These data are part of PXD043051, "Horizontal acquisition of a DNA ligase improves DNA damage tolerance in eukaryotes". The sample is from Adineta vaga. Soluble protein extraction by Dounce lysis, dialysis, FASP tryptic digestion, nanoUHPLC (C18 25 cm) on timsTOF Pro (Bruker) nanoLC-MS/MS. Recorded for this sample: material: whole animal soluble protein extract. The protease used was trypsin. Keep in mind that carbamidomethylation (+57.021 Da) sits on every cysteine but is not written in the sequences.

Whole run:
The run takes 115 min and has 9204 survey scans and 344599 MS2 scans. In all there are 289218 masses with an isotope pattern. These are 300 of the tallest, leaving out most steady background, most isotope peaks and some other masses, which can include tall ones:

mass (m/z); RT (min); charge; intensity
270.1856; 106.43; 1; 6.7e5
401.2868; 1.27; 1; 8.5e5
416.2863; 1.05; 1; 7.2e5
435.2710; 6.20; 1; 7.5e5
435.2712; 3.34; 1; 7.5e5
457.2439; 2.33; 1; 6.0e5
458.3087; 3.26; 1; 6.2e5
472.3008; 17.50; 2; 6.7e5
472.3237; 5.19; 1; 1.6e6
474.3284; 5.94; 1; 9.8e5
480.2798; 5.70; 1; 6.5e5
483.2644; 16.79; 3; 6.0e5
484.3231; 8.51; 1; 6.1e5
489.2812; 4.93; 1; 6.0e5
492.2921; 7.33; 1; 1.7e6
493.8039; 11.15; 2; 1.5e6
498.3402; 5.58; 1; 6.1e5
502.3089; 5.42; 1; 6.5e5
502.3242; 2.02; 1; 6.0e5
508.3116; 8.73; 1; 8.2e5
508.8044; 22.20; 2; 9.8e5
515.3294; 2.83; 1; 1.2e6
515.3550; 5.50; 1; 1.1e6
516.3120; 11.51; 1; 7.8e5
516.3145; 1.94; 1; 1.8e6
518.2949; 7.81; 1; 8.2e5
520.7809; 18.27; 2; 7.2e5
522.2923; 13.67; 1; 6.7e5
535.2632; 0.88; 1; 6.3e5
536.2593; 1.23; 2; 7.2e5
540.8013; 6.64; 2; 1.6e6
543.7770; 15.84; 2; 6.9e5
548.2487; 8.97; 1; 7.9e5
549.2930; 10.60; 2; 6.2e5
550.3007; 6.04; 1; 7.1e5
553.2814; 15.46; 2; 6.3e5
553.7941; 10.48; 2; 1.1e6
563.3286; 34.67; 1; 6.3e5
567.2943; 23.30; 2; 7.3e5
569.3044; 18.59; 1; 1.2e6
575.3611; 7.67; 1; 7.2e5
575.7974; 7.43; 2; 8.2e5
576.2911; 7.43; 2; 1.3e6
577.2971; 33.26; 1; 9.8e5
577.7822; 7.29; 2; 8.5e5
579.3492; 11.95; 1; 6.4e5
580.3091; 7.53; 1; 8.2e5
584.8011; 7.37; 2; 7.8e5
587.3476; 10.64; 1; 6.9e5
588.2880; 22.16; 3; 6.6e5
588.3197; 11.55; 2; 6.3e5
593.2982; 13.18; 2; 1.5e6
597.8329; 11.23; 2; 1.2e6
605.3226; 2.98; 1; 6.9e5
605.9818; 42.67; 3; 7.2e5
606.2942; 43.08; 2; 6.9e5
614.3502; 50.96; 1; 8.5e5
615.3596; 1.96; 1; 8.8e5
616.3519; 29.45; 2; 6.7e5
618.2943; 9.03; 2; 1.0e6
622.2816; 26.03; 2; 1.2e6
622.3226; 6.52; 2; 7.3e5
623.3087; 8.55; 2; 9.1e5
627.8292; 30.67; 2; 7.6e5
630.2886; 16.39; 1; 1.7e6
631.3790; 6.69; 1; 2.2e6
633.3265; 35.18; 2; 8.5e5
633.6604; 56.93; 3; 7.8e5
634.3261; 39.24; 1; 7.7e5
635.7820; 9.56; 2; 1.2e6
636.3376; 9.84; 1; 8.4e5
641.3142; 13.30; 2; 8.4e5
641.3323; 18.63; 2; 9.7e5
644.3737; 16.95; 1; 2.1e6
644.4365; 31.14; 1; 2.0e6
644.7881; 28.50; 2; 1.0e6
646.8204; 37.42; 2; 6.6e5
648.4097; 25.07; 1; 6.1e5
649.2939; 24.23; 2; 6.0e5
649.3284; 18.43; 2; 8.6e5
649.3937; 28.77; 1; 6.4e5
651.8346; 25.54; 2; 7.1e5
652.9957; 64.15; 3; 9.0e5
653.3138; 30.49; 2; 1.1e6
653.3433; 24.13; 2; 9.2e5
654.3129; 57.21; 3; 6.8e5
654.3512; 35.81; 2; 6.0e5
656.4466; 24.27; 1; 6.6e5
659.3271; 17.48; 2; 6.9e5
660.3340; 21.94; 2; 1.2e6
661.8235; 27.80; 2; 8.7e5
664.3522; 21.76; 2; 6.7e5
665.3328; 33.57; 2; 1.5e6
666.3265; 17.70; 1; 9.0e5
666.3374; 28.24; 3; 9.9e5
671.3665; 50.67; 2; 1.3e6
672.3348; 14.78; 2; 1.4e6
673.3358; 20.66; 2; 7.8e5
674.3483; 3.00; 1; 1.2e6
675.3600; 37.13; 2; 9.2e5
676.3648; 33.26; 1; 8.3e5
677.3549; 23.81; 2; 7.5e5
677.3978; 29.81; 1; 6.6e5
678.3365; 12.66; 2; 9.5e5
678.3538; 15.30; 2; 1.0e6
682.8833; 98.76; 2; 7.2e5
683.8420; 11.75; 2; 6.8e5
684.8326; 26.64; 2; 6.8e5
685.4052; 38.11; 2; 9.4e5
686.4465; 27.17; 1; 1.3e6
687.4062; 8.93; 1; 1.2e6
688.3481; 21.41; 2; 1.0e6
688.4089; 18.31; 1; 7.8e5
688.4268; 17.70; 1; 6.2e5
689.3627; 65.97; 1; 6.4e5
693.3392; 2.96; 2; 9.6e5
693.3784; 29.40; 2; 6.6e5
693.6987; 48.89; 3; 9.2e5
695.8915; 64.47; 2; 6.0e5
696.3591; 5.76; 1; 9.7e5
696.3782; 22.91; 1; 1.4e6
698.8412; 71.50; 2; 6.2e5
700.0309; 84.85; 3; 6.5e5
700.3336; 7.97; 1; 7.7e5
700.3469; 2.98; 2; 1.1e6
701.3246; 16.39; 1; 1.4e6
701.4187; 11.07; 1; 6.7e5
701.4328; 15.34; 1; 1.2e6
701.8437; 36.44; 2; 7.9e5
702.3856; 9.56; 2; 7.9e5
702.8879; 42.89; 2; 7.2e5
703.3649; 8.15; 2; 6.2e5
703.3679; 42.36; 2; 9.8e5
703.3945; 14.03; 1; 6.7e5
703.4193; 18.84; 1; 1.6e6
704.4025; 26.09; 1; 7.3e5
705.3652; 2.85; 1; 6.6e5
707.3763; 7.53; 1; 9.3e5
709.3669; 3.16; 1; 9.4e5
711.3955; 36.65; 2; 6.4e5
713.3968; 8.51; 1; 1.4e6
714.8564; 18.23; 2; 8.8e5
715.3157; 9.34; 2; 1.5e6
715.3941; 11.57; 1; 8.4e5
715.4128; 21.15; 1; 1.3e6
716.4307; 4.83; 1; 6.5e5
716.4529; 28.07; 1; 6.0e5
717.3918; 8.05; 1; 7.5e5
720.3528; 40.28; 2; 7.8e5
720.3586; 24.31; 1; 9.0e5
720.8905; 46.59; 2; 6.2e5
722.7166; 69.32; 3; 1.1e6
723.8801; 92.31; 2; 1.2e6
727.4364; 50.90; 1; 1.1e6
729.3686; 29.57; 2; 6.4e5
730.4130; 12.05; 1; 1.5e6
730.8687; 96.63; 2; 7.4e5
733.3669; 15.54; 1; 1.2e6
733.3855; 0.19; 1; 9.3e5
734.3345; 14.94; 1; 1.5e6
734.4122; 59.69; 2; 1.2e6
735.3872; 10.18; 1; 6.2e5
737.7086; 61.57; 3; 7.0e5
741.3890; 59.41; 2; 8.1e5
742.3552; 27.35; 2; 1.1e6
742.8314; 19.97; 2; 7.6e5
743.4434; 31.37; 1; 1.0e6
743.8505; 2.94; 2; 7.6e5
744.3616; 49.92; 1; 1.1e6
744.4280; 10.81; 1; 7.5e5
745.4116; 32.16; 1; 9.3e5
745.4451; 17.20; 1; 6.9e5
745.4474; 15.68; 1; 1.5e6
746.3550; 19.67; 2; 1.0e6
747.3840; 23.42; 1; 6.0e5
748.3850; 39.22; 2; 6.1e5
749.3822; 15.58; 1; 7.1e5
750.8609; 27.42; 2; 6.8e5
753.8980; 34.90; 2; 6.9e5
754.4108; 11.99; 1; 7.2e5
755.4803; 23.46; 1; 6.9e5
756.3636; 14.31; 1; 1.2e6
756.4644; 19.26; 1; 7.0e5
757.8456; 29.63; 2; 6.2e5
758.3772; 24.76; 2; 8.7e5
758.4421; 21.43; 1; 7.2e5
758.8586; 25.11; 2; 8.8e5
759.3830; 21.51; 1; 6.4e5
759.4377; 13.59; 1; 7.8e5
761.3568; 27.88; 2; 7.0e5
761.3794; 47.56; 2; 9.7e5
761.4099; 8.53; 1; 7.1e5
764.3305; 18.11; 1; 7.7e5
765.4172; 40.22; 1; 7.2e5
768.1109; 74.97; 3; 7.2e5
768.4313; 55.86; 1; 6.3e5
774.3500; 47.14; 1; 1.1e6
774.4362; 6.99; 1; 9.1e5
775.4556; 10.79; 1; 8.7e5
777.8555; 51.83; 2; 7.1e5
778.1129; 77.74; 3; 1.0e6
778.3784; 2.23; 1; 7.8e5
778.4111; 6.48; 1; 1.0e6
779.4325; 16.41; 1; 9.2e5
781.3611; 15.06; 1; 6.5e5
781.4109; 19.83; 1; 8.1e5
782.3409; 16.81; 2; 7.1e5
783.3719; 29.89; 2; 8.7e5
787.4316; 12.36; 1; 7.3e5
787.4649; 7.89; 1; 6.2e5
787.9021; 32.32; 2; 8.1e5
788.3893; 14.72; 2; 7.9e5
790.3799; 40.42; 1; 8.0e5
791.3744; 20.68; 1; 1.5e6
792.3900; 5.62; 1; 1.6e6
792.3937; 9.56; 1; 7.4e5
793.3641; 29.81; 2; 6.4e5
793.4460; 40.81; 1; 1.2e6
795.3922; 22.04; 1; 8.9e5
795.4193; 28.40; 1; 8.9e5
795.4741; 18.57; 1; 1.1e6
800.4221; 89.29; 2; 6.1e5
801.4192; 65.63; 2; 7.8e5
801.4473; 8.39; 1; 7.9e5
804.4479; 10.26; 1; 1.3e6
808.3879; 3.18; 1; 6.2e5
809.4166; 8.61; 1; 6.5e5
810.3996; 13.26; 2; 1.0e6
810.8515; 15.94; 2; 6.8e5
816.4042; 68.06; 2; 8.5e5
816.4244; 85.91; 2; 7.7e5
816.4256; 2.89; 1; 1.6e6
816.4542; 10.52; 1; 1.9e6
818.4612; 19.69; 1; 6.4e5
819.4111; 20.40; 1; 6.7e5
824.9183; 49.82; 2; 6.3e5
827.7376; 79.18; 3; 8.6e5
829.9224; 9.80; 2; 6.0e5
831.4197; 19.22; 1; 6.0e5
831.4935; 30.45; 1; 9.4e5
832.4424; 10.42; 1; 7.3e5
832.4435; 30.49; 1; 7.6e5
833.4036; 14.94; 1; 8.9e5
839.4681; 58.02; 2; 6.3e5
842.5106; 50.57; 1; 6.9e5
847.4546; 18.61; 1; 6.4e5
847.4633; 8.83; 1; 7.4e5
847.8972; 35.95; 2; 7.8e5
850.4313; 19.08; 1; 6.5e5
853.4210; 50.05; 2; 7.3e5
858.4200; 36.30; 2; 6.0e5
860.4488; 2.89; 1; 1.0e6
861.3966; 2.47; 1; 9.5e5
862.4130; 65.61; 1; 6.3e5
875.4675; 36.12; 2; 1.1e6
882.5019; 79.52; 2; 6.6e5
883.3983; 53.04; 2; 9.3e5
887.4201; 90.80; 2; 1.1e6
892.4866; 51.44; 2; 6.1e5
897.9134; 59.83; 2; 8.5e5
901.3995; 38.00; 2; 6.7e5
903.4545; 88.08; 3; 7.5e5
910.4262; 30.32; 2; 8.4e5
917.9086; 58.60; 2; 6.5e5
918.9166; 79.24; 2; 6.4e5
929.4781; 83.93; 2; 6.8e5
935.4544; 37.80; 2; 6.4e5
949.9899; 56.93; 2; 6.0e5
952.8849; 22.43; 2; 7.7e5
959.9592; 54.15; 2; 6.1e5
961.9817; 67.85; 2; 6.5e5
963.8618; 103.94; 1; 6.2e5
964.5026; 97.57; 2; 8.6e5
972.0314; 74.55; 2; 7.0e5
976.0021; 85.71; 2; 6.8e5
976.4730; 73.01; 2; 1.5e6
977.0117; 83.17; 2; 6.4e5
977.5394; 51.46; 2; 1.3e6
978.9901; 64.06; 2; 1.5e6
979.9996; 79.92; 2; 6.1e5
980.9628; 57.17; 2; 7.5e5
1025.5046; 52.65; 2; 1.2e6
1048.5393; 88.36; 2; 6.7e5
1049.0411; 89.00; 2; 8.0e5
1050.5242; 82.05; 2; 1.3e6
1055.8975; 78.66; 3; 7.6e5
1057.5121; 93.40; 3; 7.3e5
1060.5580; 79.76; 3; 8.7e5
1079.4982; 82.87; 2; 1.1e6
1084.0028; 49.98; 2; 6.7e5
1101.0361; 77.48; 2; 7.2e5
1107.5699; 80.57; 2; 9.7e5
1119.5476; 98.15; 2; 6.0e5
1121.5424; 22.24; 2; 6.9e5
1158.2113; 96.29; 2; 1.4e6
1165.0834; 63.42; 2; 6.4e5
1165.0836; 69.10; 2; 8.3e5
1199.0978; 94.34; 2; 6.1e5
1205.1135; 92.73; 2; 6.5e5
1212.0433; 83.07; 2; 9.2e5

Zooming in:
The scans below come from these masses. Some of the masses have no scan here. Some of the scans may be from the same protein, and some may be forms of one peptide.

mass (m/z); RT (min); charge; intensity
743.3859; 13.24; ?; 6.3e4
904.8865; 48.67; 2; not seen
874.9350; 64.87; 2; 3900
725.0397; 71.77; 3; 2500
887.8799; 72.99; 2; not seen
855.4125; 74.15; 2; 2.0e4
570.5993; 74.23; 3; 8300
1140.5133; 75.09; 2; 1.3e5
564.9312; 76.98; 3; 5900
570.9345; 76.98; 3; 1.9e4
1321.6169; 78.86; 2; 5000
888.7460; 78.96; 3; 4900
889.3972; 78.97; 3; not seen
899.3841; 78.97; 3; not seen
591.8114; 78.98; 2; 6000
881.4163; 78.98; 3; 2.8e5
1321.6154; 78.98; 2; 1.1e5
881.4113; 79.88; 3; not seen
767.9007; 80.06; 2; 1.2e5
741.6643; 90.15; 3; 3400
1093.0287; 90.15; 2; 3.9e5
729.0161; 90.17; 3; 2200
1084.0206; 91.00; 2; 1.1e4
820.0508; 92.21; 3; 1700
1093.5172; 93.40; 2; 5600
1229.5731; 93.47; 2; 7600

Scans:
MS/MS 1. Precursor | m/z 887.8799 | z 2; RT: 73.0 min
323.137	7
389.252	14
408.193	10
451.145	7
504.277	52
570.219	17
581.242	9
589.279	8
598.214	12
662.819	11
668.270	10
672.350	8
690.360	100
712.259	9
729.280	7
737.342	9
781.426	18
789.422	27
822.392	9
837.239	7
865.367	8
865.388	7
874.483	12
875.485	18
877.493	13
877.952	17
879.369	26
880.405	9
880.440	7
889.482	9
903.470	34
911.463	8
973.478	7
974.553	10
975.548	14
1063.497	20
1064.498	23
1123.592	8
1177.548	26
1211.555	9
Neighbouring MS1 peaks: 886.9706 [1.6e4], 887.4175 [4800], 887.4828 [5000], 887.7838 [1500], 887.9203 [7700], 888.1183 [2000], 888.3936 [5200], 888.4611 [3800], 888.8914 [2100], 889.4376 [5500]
Peak identities: 690.360 y5 | 504.277 y4 | 903.470 y7 | 789.422 y6 | 1177.548 y9 | 879.369 prec-17(2+) | 1064.498 y8 iso1 | 1063.497 y8 | 570.219 a5 | 389.252 y3 | 598.214 b5 | 662.819 y10(2+) | 712.259 b6 | 672.350 y5-18 | 589.279 y9(2+) | 451.145 b4
Hits:
  GYDDFNCNVWDTLR (near certain, 99%)

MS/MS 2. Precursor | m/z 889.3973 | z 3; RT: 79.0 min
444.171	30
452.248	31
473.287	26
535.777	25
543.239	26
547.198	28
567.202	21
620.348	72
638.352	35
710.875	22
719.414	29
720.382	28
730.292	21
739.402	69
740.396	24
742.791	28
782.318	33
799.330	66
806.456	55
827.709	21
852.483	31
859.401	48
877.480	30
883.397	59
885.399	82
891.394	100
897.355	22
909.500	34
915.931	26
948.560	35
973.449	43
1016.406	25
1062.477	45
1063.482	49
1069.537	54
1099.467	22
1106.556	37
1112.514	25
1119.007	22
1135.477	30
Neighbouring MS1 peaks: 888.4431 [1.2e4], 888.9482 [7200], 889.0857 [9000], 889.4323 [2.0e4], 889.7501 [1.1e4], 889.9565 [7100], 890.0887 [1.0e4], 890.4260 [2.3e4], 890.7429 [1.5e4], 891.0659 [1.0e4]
Peak identities: 620.348 y6-18 | 739.402 y7 | 799.330 b14(2+) | 883.397 prec-18(3+) | 1069.537 y10 | 1062.477 y19(2+) | 638.352 y6 | 909.500 y9 | 452.248 y4 | 852.483 y8 | 444.171 b4 | 742.791 b13(2+) | 543.239 b5 | 1099.467 b20-17(2+)
Hits:
  ADQEVGMYSHDNIICGITSVAFSK plus an aluminium ion in place of three protons (+23.958 Da), site not determined (toss-up, 40%)

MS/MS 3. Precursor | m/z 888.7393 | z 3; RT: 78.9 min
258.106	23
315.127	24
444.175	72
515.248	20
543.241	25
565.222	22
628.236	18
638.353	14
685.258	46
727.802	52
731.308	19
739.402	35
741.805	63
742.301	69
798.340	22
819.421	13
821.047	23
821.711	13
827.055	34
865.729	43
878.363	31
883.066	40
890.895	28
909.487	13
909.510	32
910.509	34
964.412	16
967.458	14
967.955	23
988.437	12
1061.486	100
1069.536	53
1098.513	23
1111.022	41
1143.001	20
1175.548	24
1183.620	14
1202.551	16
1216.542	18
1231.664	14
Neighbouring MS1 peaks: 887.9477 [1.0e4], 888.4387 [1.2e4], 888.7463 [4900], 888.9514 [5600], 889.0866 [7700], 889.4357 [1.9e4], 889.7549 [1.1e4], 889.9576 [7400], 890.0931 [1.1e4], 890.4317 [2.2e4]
Peak identities: 1061.486 y19(2+) | 444.175 b4 | 742.301 b13(2+) iso1 | 741.805 b13(2+) | 1069.536 y10 | 685.258 b12(2+) | 1111.022 y20(2+) | 883.066 prec-17(3+) | 739.402 y7 | 910.509 y9 iso1 | 909.510 y9 | 878.363 b15(2+) | 543.241 b5 | 315.127 b3 | 1175.548 y21(2+) | 967.955 y17(2+) iso1 | 798.340 b14(2+) | 515.248 a5 | 731.308 b7 | 628.236 b11(2+) | 638.353 y6 | 967.458 y17(2+)
Hits:
  ADQEVGMYSHDNIICGITSVAFSK and a sodium ion in place of a proton (+21.982 Da), position not fixed by the fragments (toss-up, 40%)

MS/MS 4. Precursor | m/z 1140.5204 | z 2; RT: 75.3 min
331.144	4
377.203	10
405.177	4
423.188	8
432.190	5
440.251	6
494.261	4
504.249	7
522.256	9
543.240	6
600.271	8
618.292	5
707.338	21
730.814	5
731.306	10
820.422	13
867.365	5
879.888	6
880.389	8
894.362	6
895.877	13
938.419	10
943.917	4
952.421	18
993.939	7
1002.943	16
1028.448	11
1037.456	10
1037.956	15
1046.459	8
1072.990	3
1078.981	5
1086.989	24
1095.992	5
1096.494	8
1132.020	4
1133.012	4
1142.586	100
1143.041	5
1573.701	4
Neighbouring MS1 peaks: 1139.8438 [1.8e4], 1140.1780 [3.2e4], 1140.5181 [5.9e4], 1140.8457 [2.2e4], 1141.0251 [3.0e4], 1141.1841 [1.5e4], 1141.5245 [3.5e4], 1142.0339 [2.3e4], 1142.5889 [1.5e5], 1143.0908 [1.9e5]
Peak identities: 1086.989 b20-18(2+) | 707.338 y7 | 952.421 b17(2+) | 1002.943 b18(2+) | 1037.956 b19-18(2+) iso1 | 895.877 b16(2+) | 820.422 y8 | 1037.456 b19-18(2+) | 731.306 b7 | 377.203 y4 | 1046.459 b19(2+) | 1096.494 y20-17(2+) | 993.939 b18-18(2+) | 543.240 b5 | 894.362 b8 | 867.365 b15(2+) | 730.814 b13(2+) | 432.190 internal-CGIT | 1095.992 b20(2+) | 1573.701 b14 | 331.144 internal-ICG
Hits:
  ADQEVGMYSHDNIICGITSVA (near certain, 99%)

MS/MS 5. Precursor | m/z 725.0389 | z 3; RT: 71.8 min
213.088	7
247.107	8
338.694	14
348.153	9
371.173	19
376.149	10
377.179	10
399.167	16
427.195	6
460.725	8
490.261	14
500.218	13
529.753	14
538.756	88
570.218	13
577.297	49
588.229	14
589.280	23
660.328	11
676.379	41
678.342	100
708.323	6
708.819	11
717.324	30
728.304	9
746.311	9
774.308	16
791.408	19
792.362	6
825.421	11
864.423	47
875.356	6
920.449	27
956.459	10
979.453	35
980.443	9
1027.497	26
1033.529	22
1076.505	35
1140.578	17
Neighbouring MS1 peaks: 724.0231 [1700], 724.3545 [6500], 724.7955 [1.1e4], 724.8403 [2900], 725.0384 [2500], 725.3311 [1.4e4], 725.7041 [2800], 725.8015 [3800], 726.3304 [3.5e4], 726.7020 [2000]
Peak identities: 864.423 b7 | 920.449 y7 | 1027.497 b8 | 1033.529 y8 | 1140.578 b9 | 460.725 y7(2+)
Hits:
  DREIVHNYLLDLLEKHK and a calcium ion in place of two protons (+37.947 Da), position not fixed by the fragments (toss-up, 40%)

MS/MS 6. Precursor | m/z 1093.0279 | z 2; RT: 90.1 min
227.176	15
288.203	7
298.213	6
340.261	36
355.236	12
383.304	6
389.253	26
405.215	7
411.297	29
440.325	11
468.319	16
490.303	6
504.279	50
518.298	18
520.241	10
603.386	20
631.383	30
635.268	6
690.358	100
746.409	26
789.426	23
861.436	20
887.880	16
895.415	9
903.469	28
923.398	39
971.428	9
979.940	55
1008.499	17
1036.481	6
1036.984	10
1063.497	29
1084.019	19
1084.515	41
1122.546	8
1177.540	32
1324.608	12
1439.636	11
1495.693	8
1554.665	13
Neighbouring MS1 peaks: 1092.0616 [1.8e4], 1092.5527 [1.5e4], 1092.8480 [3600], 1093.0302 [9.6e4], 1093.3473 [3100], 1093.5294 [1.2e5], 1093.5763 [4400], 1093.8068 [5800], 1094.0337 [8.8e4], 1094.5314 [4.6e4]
Relative to scan 1, the neutral mass is about 410.30 Da heavier. Shared peaks include scan 1's y3, y4, y5, y6, y7, y8 and y9. Moved by the same mass: that scan's b4 to 861.436 (b8 here), b5 to 1008.499 (b9 here), b6 to 1122.546 (b10 here).
Peak identities: 690.358 y5 | 979.940 y16(2+) | 504.279 y4 | 1084.515 prec-17(2+) | 923.398 y15(2+) | 340.261 b3 | 1177.540 y9 | 631.383 b6 | 411.297 b4 | 1063.497 y8 | 903.469 y7 | 746.409 b7 | 389.253 y3 | 789.426 y6 | 861.436 b8 | 603.386 a6 | 1084.019 prec-18(2+) | 1008.499 b9 | 468.319 b5 | 887.880 y14(2+) | 227.176 b2 | 1554.665 y12 | 355.236 internal-LLAG | 1324.608 y10 | 1439.636 y11 | 440.325 a5 | 1036.984 y17(2+) iso1 | 971.428 y16-17(2+) | 1495.693 b13 | 1122.546 b10 | 405.215 internal-LAGY | 288.203 y2 | 298.213 internal-LLA | 383.304 a4 | 1036.481 y17(2+)
Hits:
  LLLAGYDDFNCNVWDTLR (near certain, 99%)

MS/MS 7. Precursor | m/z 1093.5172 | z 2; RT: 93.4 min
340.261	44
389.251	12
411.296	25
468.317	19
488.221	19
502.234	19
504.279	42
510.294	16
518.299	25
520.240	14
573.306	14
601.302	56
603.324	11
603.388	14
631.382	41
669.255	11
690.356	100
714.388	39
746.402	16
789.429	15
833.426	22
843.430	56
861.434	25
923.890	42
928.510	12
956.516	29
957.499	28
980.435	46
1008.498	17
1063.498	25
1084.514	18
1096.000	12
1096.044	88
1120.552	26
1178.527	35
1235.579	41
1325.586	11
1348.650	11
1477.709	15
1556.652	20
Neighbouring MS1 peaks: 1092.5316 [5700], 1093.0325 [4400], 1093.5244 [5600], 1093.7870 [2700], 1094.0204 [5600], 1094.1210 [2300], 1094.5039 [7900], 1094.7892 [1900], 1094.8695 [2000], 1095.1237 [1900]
Compared with scan 6, the neutral mass is about 0.98 Da heavier. Recurring here: that scan's b7, b8, b9, y3, y4, y5, y6 and y8. Shifted by that mass, divided by the ion's charge: scan 6's y9 to 1178.527, y10 to 1325.586, y15(2+) to 923.890, y16(2+) to 980.435.
Peak identities: 690.356 y5 | 843.430 b8-18 | 980.435 y16(2+) | 340.261 b3 | 504.279 y4 | 923.890 y15(2+) | 631.382 b6 | 1178.527 y9 | 411.296 b4 | 1063.498 y8 | 861.434 b8 | 468.317 b5 | 1084.514 prec-18(2+) | 1008.498 b9 | 746.402 b7 | 789.429 y6 | 603.388 a6 | 389.251 y3 | 1325.586 y10
Hits:
  LLLAGYDDFN(+0.98)CNVWDTLR (very likely, 95%)

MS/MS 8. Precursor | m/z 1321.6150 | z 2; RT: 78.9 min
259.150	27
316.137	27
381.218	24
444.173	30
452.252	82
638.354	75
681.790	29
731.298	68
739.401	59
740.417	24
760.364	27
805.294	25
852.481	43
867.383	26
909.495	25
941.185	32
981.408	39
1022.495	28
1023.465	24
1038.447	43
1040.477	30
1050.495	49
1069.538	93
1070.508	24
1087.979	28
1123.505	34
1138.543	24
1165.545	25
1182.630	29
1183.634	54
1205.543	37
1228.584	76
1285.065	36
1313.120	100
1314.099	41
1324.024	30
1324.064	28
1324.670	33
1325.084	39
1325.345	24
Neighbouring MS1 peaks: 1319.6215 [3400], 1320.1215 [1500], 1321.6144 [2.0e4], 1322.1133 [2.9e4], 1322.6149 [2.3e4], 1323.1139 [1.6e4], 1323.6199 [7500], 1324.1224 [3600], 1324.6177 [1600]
Against scan 4, the neutral mass is about 362.19 Da heavier. Shared peaks include scan 4's b7 and b15(2+). Shifted by that mass: that scan's y4 to 739.401 (y7 here), y7 to 1069.538 (y10 here), y8 to 1182.630 (y11 here).
Peak identities: 1313.120 prec-17(2+) | 1069.538 y10 | 452.252 y4 | 1228.584 y22(2+) | 638.354 y6 | 731.298 b7 | 739.401 y7 | 1050.495 y19(2+) | 852.481 y8 | 981.408 b9 | 444.173 b4 | 1182.630 y11 | 867.383 b15(2+) | 909.495 y9 | 381.218 y3
Hits:
  ADQEVGMYSHDNIICGITSVAFSK (near certain, 99%)

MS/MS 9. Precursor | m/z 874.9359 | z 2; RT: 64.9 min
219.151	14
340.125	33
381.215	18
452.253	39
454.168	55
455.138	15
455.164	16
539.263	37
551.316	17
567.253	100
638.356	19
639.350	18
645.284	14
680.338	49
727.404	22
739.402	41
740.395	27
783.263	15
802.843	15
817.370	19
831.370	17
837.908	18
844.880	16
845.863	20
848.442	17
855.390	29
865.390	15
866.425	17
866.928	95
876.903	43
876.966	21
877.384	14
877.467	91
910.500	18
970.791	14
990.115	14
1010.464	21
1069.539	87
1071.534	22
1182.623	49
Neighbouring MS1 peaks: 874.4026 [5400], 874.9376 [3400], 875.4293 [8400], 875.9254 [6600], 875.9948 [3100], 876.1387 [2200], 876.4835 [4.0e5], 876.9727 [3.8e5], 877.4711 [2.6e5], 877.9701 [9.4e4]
Relative to scan 8, the neutral mass is about 893.36 Da lighter. The peaks in common include scan 8's y3, y4, y6, y7, y10 and y11.
Peak identities: 567.253 b5 | 1069.539 y10 | 454.168 b4 | 1182.623 y11 | 680.338 b6 | 739.402 y7 | 452.253 y4 | 539.263 a5 | 340.125 b3 | 1010.464 b9 | 638.356 y6 | 639.350 y12-18(2+) | 381.215 y3 | 551.316 y5 | 866.425 prec-17(2+)
Hits:
  SHDNIICGITSVAFSK (near certain, 99%)

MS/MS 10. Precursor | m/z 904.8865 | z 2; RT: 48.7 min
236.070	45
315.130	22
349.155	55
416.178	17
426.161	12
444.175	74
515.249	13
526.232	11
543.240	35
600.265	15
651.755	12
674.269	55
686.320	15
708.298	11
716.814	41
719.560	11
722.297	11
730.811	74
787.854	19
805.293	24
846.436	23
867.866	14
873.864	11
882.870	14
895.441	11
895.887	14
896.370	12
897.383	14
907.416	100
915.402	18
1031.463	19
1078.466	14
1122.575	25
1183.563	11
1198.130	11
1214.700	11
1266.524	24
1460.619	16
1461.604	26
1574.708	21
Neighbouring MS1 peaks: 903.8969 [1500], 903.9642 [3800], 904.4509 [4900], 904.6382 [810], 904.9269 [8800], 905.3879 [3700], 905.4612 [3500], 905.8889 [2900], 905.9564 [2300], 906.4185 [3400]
Relative to scan 4, the neutral mass is about 471.27 Da lighter. The peaks in common include scan 4's b5 and b13(2+). Moved by the same mass: that scan's y7 to 236.070 (y2 here), y8 to 349.155 (y3 here).
Peak identities: 444.175 b4 | 730.811 b13(2+) | 674.269 b12(2+) | 349.155 y3 | 236.070 y2 | 543.240 b5 | 1266.524 y11 | 315.130 b3 | 915.402 y8 | 416.178 a4 | 1460.619 b13 | 600.265 b6 | 897.383 y8-18 | 895.887 prec-18(2+) | 1078.466 y9 | 515.249 a5 | 896.370 prec-17(2+) | 426.161 b4-18 | 722.297 b13-17(2+)
Hits:
  ADQEVGMYSHDNIICG (near certain, 99%)

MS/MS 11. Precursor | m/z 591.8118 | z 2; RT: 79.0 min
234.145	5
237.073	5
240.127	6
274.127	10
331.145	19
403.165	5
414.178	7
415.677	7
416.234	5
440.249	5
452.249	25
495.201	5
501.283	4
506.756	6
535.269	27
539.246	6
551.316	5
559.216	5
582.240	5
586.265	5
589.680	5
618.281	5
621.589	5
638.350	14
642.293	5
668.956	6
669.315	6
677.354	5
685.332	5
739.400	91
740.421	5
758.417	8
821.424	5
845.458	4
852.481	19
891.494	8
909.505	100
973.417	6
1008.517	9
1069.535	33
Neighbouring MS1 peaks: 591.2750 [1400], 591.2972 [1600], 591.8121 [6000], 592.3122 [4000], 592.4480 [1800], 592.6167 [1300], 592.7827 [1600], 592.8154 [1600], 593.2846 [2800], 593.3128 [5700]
Relative to scan 9, this peptide measures about 566.25 Da lighter. Recurring here: scan 9's y4, y5, y6, y7 and y10.
Peak identities: 909.505 y9 | 739.400 y7 | 1069.535 y10 | 535.269 y10(2+) | 452.249 y4 | 852.481 y8 | 331.145 b3 | 638.350 y6 | 891.494 y9-18 | 551.316 y5 | 234.145 y2
Hits:
  ICGITSVAFSK (near certain, 99%)

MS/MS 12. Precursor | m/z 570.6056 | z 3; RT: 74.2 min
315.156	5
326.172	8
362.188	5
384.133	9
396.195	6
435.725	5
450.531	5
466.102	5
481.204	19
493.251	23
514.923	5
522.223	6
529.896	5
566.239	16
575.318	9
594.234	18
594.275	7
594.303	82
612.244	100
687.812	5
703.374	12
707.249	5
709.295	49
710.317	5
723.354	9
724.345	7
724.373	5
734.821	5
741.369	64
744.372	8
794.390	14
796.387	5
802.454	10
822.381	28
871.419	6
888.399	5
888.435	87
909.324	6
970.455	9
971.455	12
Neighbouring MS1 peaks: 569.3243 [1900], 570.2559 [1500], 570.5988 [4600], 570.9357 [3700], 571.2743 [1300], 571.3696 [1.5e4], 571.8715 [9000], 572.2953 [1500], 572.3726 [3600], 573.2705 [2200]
Peak identities: 612.244 b5 | 888.435 y7 | 594.303 y5 | 741.369 y6 | 709.295 b6 | 822.381 b7 | 493.251 y4 | 481.204 internal-HDLD | 594.234 b5-18 | 794.390 a7 | 384.133 b3 | 723.354 y6-18 | 326.172 internal-LDP | 724.345 y6-17
Hits:
  MHDLDPIFFTNGFR (near certain, 99%)

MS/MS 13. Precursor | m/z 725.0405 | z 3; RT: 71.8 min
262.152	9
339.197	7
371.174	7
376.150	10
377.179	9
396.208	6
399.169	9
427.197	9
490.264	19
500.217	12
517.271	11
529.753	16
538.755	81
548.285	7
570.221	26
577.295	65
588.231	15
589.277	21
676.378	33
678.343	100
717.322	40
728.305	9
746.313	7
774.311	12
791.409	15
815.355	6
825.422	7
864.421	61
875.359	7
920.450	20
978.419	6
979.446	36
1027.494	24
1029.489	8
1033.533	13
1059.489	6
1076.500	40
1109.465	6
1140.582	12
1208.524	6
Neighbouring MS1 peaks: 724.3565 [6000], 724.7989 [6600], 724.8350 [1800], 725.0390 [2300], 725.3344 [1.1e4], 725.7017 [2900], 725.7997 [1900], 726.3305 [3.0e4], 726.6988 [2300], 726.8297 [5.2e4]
Peak identities: 1027.494 b8 | 920.450 y7 | 1033.533 y8 | 1140.582 b9 | 517.271 y8(2+) | 262.152 y4-18(2+)
Hits:
  DREIVHNYLLDLLEKHK with a calcium ion in place of two protons (+37.947 Da); the site is not settled (toss-up, 40%)

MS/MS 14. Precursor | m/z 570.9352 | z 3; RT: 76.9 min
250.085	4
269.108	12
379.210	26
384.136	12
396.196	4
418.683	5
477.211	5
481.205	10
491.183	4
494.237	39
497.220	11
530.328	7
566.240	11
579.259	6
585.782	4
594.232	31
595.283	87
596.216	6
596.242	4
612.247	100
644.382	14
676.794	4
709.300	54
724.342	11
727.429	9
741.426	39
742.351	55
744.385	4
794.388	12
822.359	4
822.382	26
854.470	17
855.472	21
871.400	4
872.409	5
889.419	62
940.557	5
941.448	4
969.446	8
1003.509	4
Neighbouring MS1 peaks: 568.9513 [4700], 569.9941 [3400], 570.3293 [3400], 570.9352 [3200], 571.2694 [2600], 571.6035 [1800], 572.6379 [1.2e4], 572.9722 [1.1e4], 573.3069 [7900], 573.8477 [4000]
Relative to scan 12, the neutral mass is about 0.99 Da heavier. The peaks in common include scan 12's b3, b5, b6 and b7. Shifted by that mass: that scan's y4 to 494.237, y5 to 595.283, y6 to 742.351, y7 to 889.419.
Peak identities: 612.247 b5 | 595.283 y5 | 889.419 y7 | 742.351 y6 | 709.300 b6 | 494.237 y4 | 594.232 b5-18 | 822.382 b7 | 379.210 y3 | 269.108 b2 | 794.388 a7 | 384.136 b3 | 724.342 y6-18 | 497.220 b4 | 481.205 internal-HDLD | 969.446 b8 | 872.409 y7-17 | 477.211 y4-17 | 871.400 y7-18 | 396.196 internal-FFT
Hits:
  MHDLDPIFFTN(+0.98)GFR (near certain, 99%)

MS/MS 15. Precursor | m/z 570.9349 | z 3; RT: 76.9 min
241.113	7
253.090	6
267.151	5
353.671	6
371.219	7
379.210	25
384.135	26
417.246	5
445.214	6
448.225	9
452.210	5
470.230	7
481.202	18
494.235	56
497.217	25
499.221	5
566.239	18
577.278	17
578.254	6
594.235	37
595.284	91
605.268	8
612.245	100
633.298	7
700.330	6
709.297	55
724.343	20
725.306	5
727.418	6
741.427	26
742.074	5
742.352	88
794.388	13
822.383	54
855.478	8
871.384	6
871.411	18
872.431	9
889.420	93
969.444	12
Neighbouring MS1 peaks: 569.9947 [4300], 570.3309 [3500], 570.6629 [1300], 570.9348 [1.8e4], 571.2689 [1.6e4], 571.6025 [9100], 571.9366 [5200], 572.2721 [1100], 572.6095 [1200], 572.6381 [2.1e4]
The same precursor as scan 14 and at about the same time. Shared peaks include that scan's b6, b7, b8, y3, y4, y5, y6 and y7.
Peak identities: 612.245 b5 | 889.420 y7 | 595.284 y5 | 742.352 y6 | 494.235 y4 | 709.297 b6 | 822.383 b7 | 594.235 b5-18 | 384.135 b3 | 497.217 b4 | 379.210 y3 | 724.343 y6-18 | 871.411 y7-18 | 481.202 internal-HDLD | 577.278 y5-18 | 794.388 a7 | 969.444 b8 | 241.113 a2 | 578.254 y5-17 | 445.214 y7(2+)
Hits:
  MHDLDPIFFTN(+0.98)GFR (near certain, 99%)

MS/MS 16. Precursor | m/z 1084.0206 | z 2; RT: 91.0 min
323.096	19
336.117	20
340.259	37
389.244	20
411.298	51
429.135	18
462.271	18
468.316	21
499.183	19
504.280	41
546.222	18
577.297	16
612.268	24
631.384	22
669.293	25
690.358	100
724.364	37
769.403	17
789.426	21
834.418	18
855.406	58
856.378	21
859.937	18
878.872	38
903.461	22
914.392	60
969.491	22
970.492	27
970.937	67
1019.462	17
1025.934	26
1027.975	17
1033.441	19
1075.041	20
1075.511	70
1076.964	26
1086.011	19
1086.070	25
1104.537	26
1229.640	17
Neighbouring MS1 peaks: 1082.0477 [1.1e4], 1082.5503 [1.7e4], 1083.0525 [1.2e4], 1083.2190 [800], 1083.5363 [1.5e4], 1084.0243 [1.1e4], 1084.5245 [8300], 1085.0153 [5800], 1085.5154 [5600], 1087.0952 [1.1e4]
Peak identities: 690.358 y5 | 1075.511 prec-17(2+) | 970.937 y16(2+) | 914.392 y15(2+) | 411.298 b4 | 504.280 y4 | 878.872 y14(2+) | 340.259 b3 | 1104.537 b10 | 631.384 b6 | 903.461 y7 | 789.426 y6 | 468.316 b5 | 389.244 y3
Hits:
  LLLAGYD(-18.01)DFNCNVWDTLR (toss-up, 45%)
  LLLAGYDD(-18.01)FNCNVWDTLR (toss-up, 45%)
Too few site-determining ions to place the modification firmly.

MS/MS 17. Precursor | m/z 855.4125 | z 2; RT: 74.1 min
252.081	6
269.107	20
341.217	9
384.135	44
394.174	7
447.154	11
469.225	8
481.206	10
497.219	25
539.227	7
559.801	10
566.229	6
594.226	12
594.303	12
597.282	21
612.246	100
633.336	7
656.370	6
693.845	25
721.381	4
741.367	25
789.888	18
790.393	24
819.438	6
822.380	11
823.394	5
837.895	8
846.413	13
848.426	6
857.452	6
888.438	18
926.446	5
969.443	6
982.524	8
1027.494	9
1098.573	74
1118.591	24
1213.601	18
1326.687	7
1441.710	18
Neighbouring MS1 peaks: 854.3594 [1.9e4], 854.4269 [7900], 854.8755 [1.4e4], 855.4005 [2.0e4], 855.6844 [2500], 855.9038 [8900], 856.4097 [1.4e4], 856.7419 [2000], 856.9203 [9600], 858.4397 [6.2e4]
Same neutral mass as scan 12, at another charge and at about the same time. Shared peaks include that scan's b3, b5, b7, y5, y6 and y7.
Peak identities: 612.246 b5 | 1098.573 y9 | 384.135 b3 | 497.219 b4 | 741.367 y6 | 790.393 y13(2+) iso1 | 269.107 b2 | 789.888 y13(2+) | 888.438 y7 | 1213.601 y10 | 1441.710 y12 | 594.303 y5 | 822.380 b7 | 481.206 internal-HDLD | 469.225 a4 | 1326.687 y11 | 969.443 b8
Hits:
  MHDLDPIFFTNGFR (near certain, 99%)
Looks chimeric with: ADMEFPTTYPFAPPK [z=2] - 341.217 y3 | 447.154 b4 | 594.226 b5 | 819.438 y7 | 1118.591 y10

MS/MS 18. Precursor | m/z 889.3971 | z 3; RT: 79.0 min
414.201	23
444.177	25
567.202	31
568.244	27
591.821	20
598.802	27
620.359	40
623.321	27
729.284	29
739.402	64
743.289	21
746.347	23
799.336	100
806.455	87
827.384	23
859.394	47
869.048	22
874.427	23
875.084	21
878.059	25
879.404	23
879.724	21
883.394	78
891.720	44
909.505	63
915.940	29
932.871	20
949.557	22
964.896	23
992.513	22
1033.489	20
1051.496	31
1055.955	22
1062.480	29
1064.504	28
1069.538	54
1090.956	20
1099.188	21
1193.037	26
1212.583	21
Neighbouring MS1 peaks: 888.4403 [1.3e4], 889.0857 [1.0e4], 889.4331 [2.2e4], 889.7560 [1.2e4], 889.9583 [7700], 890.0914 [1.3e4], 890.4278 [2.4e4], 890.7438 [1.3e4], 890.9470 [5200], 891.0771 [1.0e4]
Peak identities: 799.336 b14(2+) | 883.394 prec-18(3+) | 739.402 y7 | 909.505 y9 | 1069.538 y10 | 1062.480 y19(2+) | 444.177 b4 | 414.201 internal-QEVG | 827.384 y22(3+) | 591.821 y11(2+)
Hits:
  ADQEVGMYSHDNIICGITSVAFSK with an aluminium ion in place of three protons (+23.958 Da); the site is not settled (toss-up, 40%)

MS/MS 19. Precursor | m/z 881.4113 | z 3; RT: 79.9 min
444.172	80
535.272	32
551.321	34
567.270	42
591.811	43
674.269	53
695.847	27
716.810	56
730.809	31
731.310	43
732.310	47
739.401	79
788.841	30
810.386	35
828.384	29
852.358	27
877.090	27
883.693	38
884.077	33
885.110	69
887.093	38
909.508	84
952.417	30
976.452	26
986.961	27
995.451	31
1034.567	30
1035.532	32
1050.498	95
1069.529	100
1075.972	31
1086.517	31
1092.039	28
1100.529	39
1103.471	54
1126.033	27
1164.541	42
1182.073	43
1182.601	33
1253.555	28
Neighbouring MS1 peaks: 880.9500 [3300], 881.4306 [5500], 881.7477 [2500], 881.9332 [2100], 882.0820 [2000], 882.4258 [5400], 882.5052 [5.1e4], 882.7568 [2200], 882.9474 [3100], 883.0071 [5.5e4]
Same neutral mass as scan 8, in a different charge state. Shared peaks include scan 8's b4, b7, y7, y9, y10 and y19(2+).
Peak identities: 1069.529 y10 | 1050.498 y19(2+) | 909.508 y9 | 444.172 b4 | 739.401 y7 | 674.269 b12(2+) | 591.811 y11(2+) | 731.310 b7 | 1164.541 y21(2+) | 551.321 y5 | 1182.601 y11 | 535.272 y10(2+) | 730.809 b13(2+) | 952.417 b17(2+)
Hits:
  ADQEVGMYSHDNIICGITSVAFSK (very likely, 90%)

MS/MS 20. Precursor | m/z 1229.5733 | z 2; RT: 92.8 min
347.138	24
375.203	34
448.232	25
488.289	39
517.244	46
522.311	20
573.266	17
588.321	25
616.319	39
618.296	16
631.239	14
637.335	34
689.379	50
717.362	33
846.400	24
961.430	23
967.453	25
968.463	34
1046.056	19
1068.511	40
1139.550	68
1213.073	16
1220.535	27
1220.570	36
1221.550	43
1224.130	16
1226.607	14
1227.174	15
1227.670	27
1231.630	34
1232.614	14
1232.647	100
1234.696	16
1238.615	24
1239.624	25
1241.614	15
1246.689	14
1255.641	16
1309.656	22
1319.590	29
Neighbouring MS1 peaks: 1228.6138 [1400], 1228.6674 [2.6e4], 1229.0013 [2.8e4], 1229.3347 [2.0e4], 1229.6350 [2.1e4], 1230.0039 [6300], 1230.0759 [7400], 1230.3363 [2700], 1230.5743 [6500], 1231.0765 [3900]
Peak identities: 1139.550 y10 | 517.244 b5 | 1068.511 y9 | 616.319 b6 | 1220.570 prec-18(2+) | 637.335 y5 | 717.362 b7 | 1319.590 b13 | 1220.535 b12 | 1239.624 y11 iso1 | 588.321 a6 | 967.453 y8 | 846.400 b8 | 1238.615 y11 | 347.138 b3 | 961.430 b9 | 1309.656 y12 | 522.311 y4
Hits:
  VSCLGVTEDGMAVATGSWDSFLR (near certain, 99%)

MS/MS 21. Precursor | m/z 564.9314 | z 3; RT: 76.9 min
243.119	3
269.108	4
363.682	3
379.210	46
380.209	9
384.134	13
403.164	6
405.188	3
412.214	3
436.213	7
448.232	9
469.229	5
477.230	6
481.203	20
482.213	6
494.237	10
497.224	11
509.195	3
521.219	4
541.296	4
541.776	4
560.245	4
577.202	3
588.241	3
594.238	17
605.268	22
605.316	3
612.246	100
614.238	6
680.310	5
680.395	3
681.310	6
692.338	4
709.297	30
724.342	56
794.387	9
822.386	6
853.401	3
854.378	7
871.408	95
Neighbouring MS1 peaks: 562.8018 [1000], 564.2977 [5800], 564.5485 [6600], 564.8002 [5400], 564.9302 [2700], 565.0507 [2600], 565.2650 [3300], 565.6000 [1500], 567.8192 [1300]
Relative to scan 12, this peptide measures about 17.02 Da lighter. Shared peaks include that scan's b3, b5, b6 and b7. Shifted by that mass: scan 12's y6 to 724.342, y7 to 871.408.
Peak identities: 612.246 b5 | 871.408 y7 | 724.342 y6 | 379.210 y3 | 709.297 b6 | 481.203 internal-HDLD | 594.238 b5-18 | 384.134 b3 | 497.224 b4 | 794.387 a7 | 854.378 y7-17 | 436.213 y7(2+) | 822.386 b7 | 403.164 internal-FTN(-17.03)G | 269.108 b2 | 560.245 y5-17 | 853.401 y7-18
Hits:
  MHDLDPIFFTN(-17.03)GFR (likely, 75%)

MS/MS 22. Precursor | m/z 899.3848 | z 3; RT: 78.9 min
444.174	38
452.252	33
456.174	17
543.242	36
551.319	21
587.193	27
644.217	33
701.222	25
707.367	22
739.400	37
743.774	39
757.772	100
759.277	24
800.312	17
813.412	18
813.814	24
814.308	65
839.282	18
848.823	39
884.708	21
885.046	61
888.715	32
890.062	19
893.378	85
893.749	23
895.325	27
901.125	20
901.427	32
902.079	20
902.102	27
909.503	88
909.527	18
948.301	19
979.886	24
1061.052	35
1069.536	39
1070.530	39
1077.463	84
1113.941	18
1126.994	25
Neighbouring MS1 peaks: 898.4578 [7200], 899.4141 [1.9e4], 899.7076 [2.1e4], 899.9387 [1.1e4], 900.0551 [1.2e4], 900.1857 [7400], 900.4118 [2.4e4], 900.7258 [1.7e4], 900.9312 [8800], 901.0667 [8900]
Peak identities: 757.772 b13(2+) | 909.503 y9 | 893.378 prec-18(3+) | 1077.463 y19(2+) | 1069.536 y10 | 444.174 b4 | 739.400 y7 | 543.242 b5 | 644.217 b11(2+) | 452.252 y4 | 1126.994 y20(2+) | 551.319 y5
Hits:
  ADQEVGM(+15.99)YSHDNIICGITSVAFSK, carrying a calcium ion in place of two protons (+37.947 Da) at an undetermined site (long shot, 30%)
  ADQEVGMYSH(+15.99)DNIICGITSVAFSK with a calcium ion in place of two protons (+37.947 Da) (unlocalised) (long shot, 10%)
Too few site-determining ions to place the modification firmly.

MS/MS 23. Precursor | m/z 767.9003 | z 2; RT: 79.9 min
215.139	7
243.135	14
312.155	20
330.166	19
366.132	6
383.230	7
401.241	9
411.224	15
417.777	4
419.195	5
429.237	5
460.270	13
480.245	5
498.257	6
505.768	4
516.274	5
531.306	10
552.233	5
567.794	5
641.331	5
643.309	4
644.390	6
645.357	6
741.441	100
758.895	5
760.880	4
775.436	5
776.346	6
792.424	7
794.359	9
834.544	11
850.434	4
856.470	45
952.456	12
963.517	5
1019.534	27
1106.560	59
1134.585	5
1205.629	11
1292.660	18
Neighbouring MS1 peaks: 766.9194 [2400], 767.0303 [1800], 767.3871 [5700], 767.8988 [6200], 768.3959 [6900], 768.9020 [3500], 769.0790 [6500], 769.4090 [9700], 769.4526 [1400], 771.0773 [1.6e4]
Peak identities: none made
Hits: no reliable match

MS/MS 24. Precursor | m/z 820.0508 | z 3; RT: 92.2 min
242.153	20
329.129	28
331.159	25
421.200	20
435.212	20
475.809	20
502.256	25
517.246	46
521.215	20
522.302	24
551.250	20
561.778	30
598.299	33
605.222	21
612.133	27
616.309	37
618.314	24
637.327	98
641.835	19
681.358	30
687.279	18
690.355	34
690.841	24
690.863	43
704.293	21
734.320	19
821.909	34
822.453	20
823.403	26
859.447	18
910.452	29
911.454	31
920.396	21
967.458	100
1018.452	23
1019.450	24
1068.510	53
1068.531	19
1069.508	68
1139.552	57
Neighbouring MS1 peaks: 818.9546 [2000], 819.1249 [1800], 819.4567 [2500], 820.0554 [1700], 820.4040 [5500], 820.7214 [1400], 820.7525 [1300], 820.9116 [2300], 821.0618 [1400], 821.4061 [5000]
Same neutral mass as scan 20, in a different charge state. Shared peaks include that scan's b5, b6, y4, y5, y8, y9 and y10.
Peak identities: 967.458 y8 | 637.327 y5 | 1069.508 y9 iso1 | 1139.552 y10 | 1068.510 y9 | 517.246 b5 | 616.309 b6 | 598.299 b6-18 | 911.454 y7 iso1 | 910.452 y7 | 329.129 b3-18 | 823.403 y6 | 522.302 y4 | 1019.450 b10 iso1 | 1018.452 b10
Hits:
  VSCLGVTEDGMAVATGSWDSFLR (very likely, 90%)

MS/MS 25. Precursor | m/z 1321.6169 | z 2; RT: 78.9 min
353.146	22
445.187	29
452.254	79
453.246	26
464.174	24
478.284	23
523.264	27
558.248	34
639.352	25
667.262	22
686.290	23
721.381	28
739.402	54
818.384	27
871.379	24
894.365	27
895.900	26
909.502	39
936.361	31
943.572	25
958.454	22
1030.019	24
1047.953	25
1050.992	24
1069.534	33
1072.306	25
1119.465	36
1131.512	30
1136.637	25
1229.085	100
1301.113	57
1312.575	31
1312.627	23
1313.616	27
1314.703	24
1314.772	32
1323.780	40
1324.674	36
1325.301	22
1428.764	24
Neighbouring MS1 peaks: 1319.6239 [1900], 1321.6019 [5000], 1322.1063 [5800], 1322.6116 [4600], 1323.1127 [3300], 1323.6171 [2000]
The same precursor as scan 8 and at about the same time. The peaks in common include that scan's y4, y7, y9 and y10.
Peak identities: 452.254 y4 | 739.402 y7 | 909.502 y9 | 1069.534 y10 | 1131.512 b21(2+) | 721.381 y7-18 | 894.365 b8 | 639.352 y12-18(2+)
Hits:
  ADQEVGMYSHDNIICGITSVAFSK (very likely, 90%)

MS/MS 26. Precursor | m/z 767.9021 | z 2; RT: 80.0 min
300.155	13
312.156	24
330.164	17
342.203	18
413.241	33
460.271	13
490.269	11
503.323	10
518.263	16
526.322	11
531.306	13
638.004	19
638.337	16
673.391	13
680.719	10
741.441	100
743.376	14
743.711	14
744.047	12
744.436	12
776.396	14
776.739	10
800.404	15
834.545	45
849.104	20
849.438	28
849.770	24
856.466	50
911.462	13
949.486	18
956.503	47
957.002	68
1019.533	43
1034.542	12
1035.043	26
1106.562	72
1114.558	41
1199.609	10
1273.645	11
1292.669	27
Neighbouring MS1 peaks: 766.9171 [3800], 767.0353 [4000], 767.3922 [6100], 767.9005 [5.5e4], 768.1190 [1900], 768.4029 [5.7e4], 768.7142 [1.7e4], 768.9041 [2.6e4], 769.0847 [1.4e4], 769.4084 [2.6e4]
Peak identities: none made
Hits: none found

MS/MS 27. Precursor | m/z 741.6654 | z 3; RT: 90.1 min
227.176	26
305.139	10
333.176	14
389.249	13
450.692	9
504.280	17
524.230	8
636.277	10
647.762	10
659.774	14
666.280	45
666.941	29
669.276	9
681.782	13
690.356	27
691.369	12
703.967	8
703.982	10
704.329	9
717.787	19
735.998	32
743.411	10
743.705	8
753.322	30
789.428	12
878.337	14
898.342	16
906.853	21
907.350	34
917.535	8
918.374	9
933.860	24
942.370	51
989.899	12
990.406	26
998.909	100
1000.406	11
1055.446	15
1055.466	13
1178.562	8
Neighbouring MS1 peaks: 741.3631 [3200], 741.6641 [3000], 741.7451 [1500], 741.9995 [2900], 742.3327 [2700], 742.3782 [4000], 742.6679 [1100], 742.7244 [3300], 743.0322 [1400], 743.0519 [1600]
Compared with scan 6, this peptide measures about 37.93 Da heavier. Recurring here: that scan's b2, y3, y4, y5 and y6. Moved by the same mass, divided by the ion's charge: that scan's y14(2+) to 906.853, y15(2+) to 942.370, y16(2+) to 998.909, y17(2+) to 1055.446.
Peak identities: 998.909 y16(2+) | 942.370 y15(2+) | 666.280 y16(3+) | 907.350 y14(2+) iso1 | 735.998 prec-17(3+) | 690.356 y5 | 990.406 y16-17(2+) | 227.176 b2 | 933.860 y15-17(2+) | 906.853 y14(2+) | 504.280 y4 | 898.342 y14-17(2+) | 1055.446 y17(2+) | 878.337 y13(2+) | 389.249 y3 | 789.428 y6 | 989.899 y16-18(2+) | 703.967 y17(3+)
Hits:
  LLLAGYDDFNCNVWDTLR + a calcium ion in place of two protons (+37.947 Da) (site open) (very likely, 90%)

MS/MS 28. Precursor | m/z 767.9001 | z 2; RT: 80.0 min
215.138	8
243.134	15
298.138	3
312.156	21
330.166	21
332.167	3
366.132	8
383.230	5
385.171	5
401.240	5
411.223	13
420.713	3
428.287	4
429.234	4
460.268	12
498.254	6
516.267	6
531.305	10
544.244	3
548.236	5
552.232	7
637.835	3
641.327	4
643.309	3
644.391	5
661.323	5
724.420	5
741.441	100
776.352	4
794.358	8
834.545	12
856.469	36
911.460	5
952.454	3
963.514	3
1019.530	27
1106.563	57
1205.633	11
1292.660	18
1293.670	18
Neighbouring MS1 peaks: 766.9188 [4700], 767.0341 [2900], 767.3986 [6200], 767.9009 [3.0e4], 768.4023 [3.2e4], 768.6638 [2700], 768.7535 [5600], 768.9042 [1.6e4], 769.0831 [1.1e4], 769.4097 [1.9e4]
Peak identities: none made
Hits: no confident match

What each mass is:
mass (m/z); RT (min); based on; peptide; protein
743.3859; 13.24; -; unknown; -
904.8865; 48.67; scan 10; ADQEVGMYSHDNIICG; Guanine nucleotide-binding protein subunit beta (A0A814BXG1)
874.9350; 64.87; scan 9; SHDNIICGITSVAFSK; Guanine nucleotide-binding protein subunit beta (A0A814BXG1)
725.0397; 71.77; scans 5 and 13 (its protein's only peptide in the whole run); DREIVHNYLLDLLEKHK and a calcium ion in place of two protons (+37.947 Da), position not fixed by the fragments (only a guess); NEDD8-activating enzyme E1 regulatory subunit (A0A813RZ05), if the peptide is right (rests on one peptide)
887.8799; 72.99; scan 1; GYDDFNCNVWDTLR; Guanine nucleotide-binding protein subunit beta (A0A814BXG1)
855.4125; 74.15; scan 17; MHDLDPIFFTNGFR; Uncharacterized protein (A0A813QP40)
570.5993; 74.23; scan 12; MHDLDPIFFTNGFR; Uncharacterized protein (A0A813QP40)
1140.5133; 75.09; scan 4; ADQEVGMYSHDNIICGITSVA; Guanine nucleotide-binding protein subunit beta (A0A814BXG1)
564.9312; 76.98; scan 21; MHDLDPIFFTN(-17.03)GFR (uncertain); Uncharacterized protein (A0A813QP40), if the peptide is right
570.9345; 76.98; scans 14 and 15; MHDLDPIFFTN(+0.98)GFR; Uncharacterized protein (A0A813QP40)
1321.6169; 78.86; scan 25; ADQEVGMYSHDNIICGITSVAFSK; Guanine nucleotide-binding protein subunit beta (A0A814BXG1)
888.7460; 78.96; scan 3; ADQEVGMYSHDNIICGITSVAFSK + a sodium ion in place of a proton (+21.982 Da) (site open) (only a guess); Guanine nucleotide-binding protein subunit beta (A0A814BXG1), if the peptide is right
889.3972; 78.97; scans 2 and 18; ADQEVGMYSHDNIICGITSVAFSK, carrying an aluminium ion in place of three protons (+23.958 Da) at an undetermined site (only a guess); Guanine nucleotide-binding protein subunit beta (A0A814BXG1), if the peptide is right
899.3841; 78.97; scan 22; ADQEVGM(+15.99)YSHDNIICGITSVAFSK and a calcium ion in place of two protons (+37.947 Da), position not fixed by the fragments (only a guess); Guanine nucleotide-binding protein subunit beta (A0A814BXG1), if the peptide is right
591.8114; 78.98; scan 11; ICGITSVAFSK; Guanine nucleotide-binding protein subunit beta (A0A814BXG1)
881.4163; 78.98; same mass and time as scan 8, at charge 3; ADQEVGMYSHDNIICGITSVAFSK; Guanine nucleotide-binding protein subunit beta (A0A814BXG1)
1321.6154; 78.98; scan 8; ADQEVGMYSHDNIICGITSVAFSK; Guanine nucleotide-binding protein subunit beta (A0A814BXG1)
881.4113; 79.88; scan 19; ADQEVGMYSHDNIICGITSVAFSK; Guanine nucleotide-binding protein subunit beta (A0A814BXG1)
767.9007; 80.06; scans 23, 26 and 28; unknown; -
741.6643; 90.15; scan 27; LLLAGYDDFNCNVWDTLR with a calcium ion in place of two protons (+37.947 Da) (unlocalised); Guanine nucleotide-binding protein subunit beta (A0A814BXG1)
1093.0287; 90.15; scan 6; LLLAGYDDFNCNVWDTLR; Guanine nucleotide-binding protein subunit beta (A0A814BXG1)
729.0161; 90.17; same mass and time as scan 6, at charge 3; LLLAGYDDFNCNVWDTLR; Guanine nucleotide-binding protein subunit beta (A0A814BXG1)
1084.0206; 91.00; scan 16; LLLAGYD(-18.01)DFNCNVWDTLR (site uncertain); Guanine nucleotide-binding protein subunit beta (A0A814BXG1)
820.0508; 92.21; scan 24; VSCLGVTEDGMAVATGSWDSFLR; Guanine nucleotide-binding protein subunit beta (A0A814BXG1)
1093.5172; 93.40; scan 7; LLLAGYDDFN(+0.98)CNVWDTLR; Guanine nucleotide-binding protein subunit beta (A0A814BXG1)
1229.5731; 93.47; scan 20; VSCLGVTEDGMAVATGSWDSFLR; Guanine nucleotide-binding protein subunit beta (A0A814BXG1)

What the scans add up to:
- Scans 1, 4, 6, 7, 8, 9, 10, 11, 16, 19, 20, 24, 25 and 27: 8 peptides of Guanine nucleotide-binding protein subunit beta (EDS130_LOCUS11417, A0A814BXG1, Adineta ricciae). These scans cover residues 261-284, 288-305 and 319-341 of its 344 residues. Scans 2, 3, 18 and 22 may belong here too.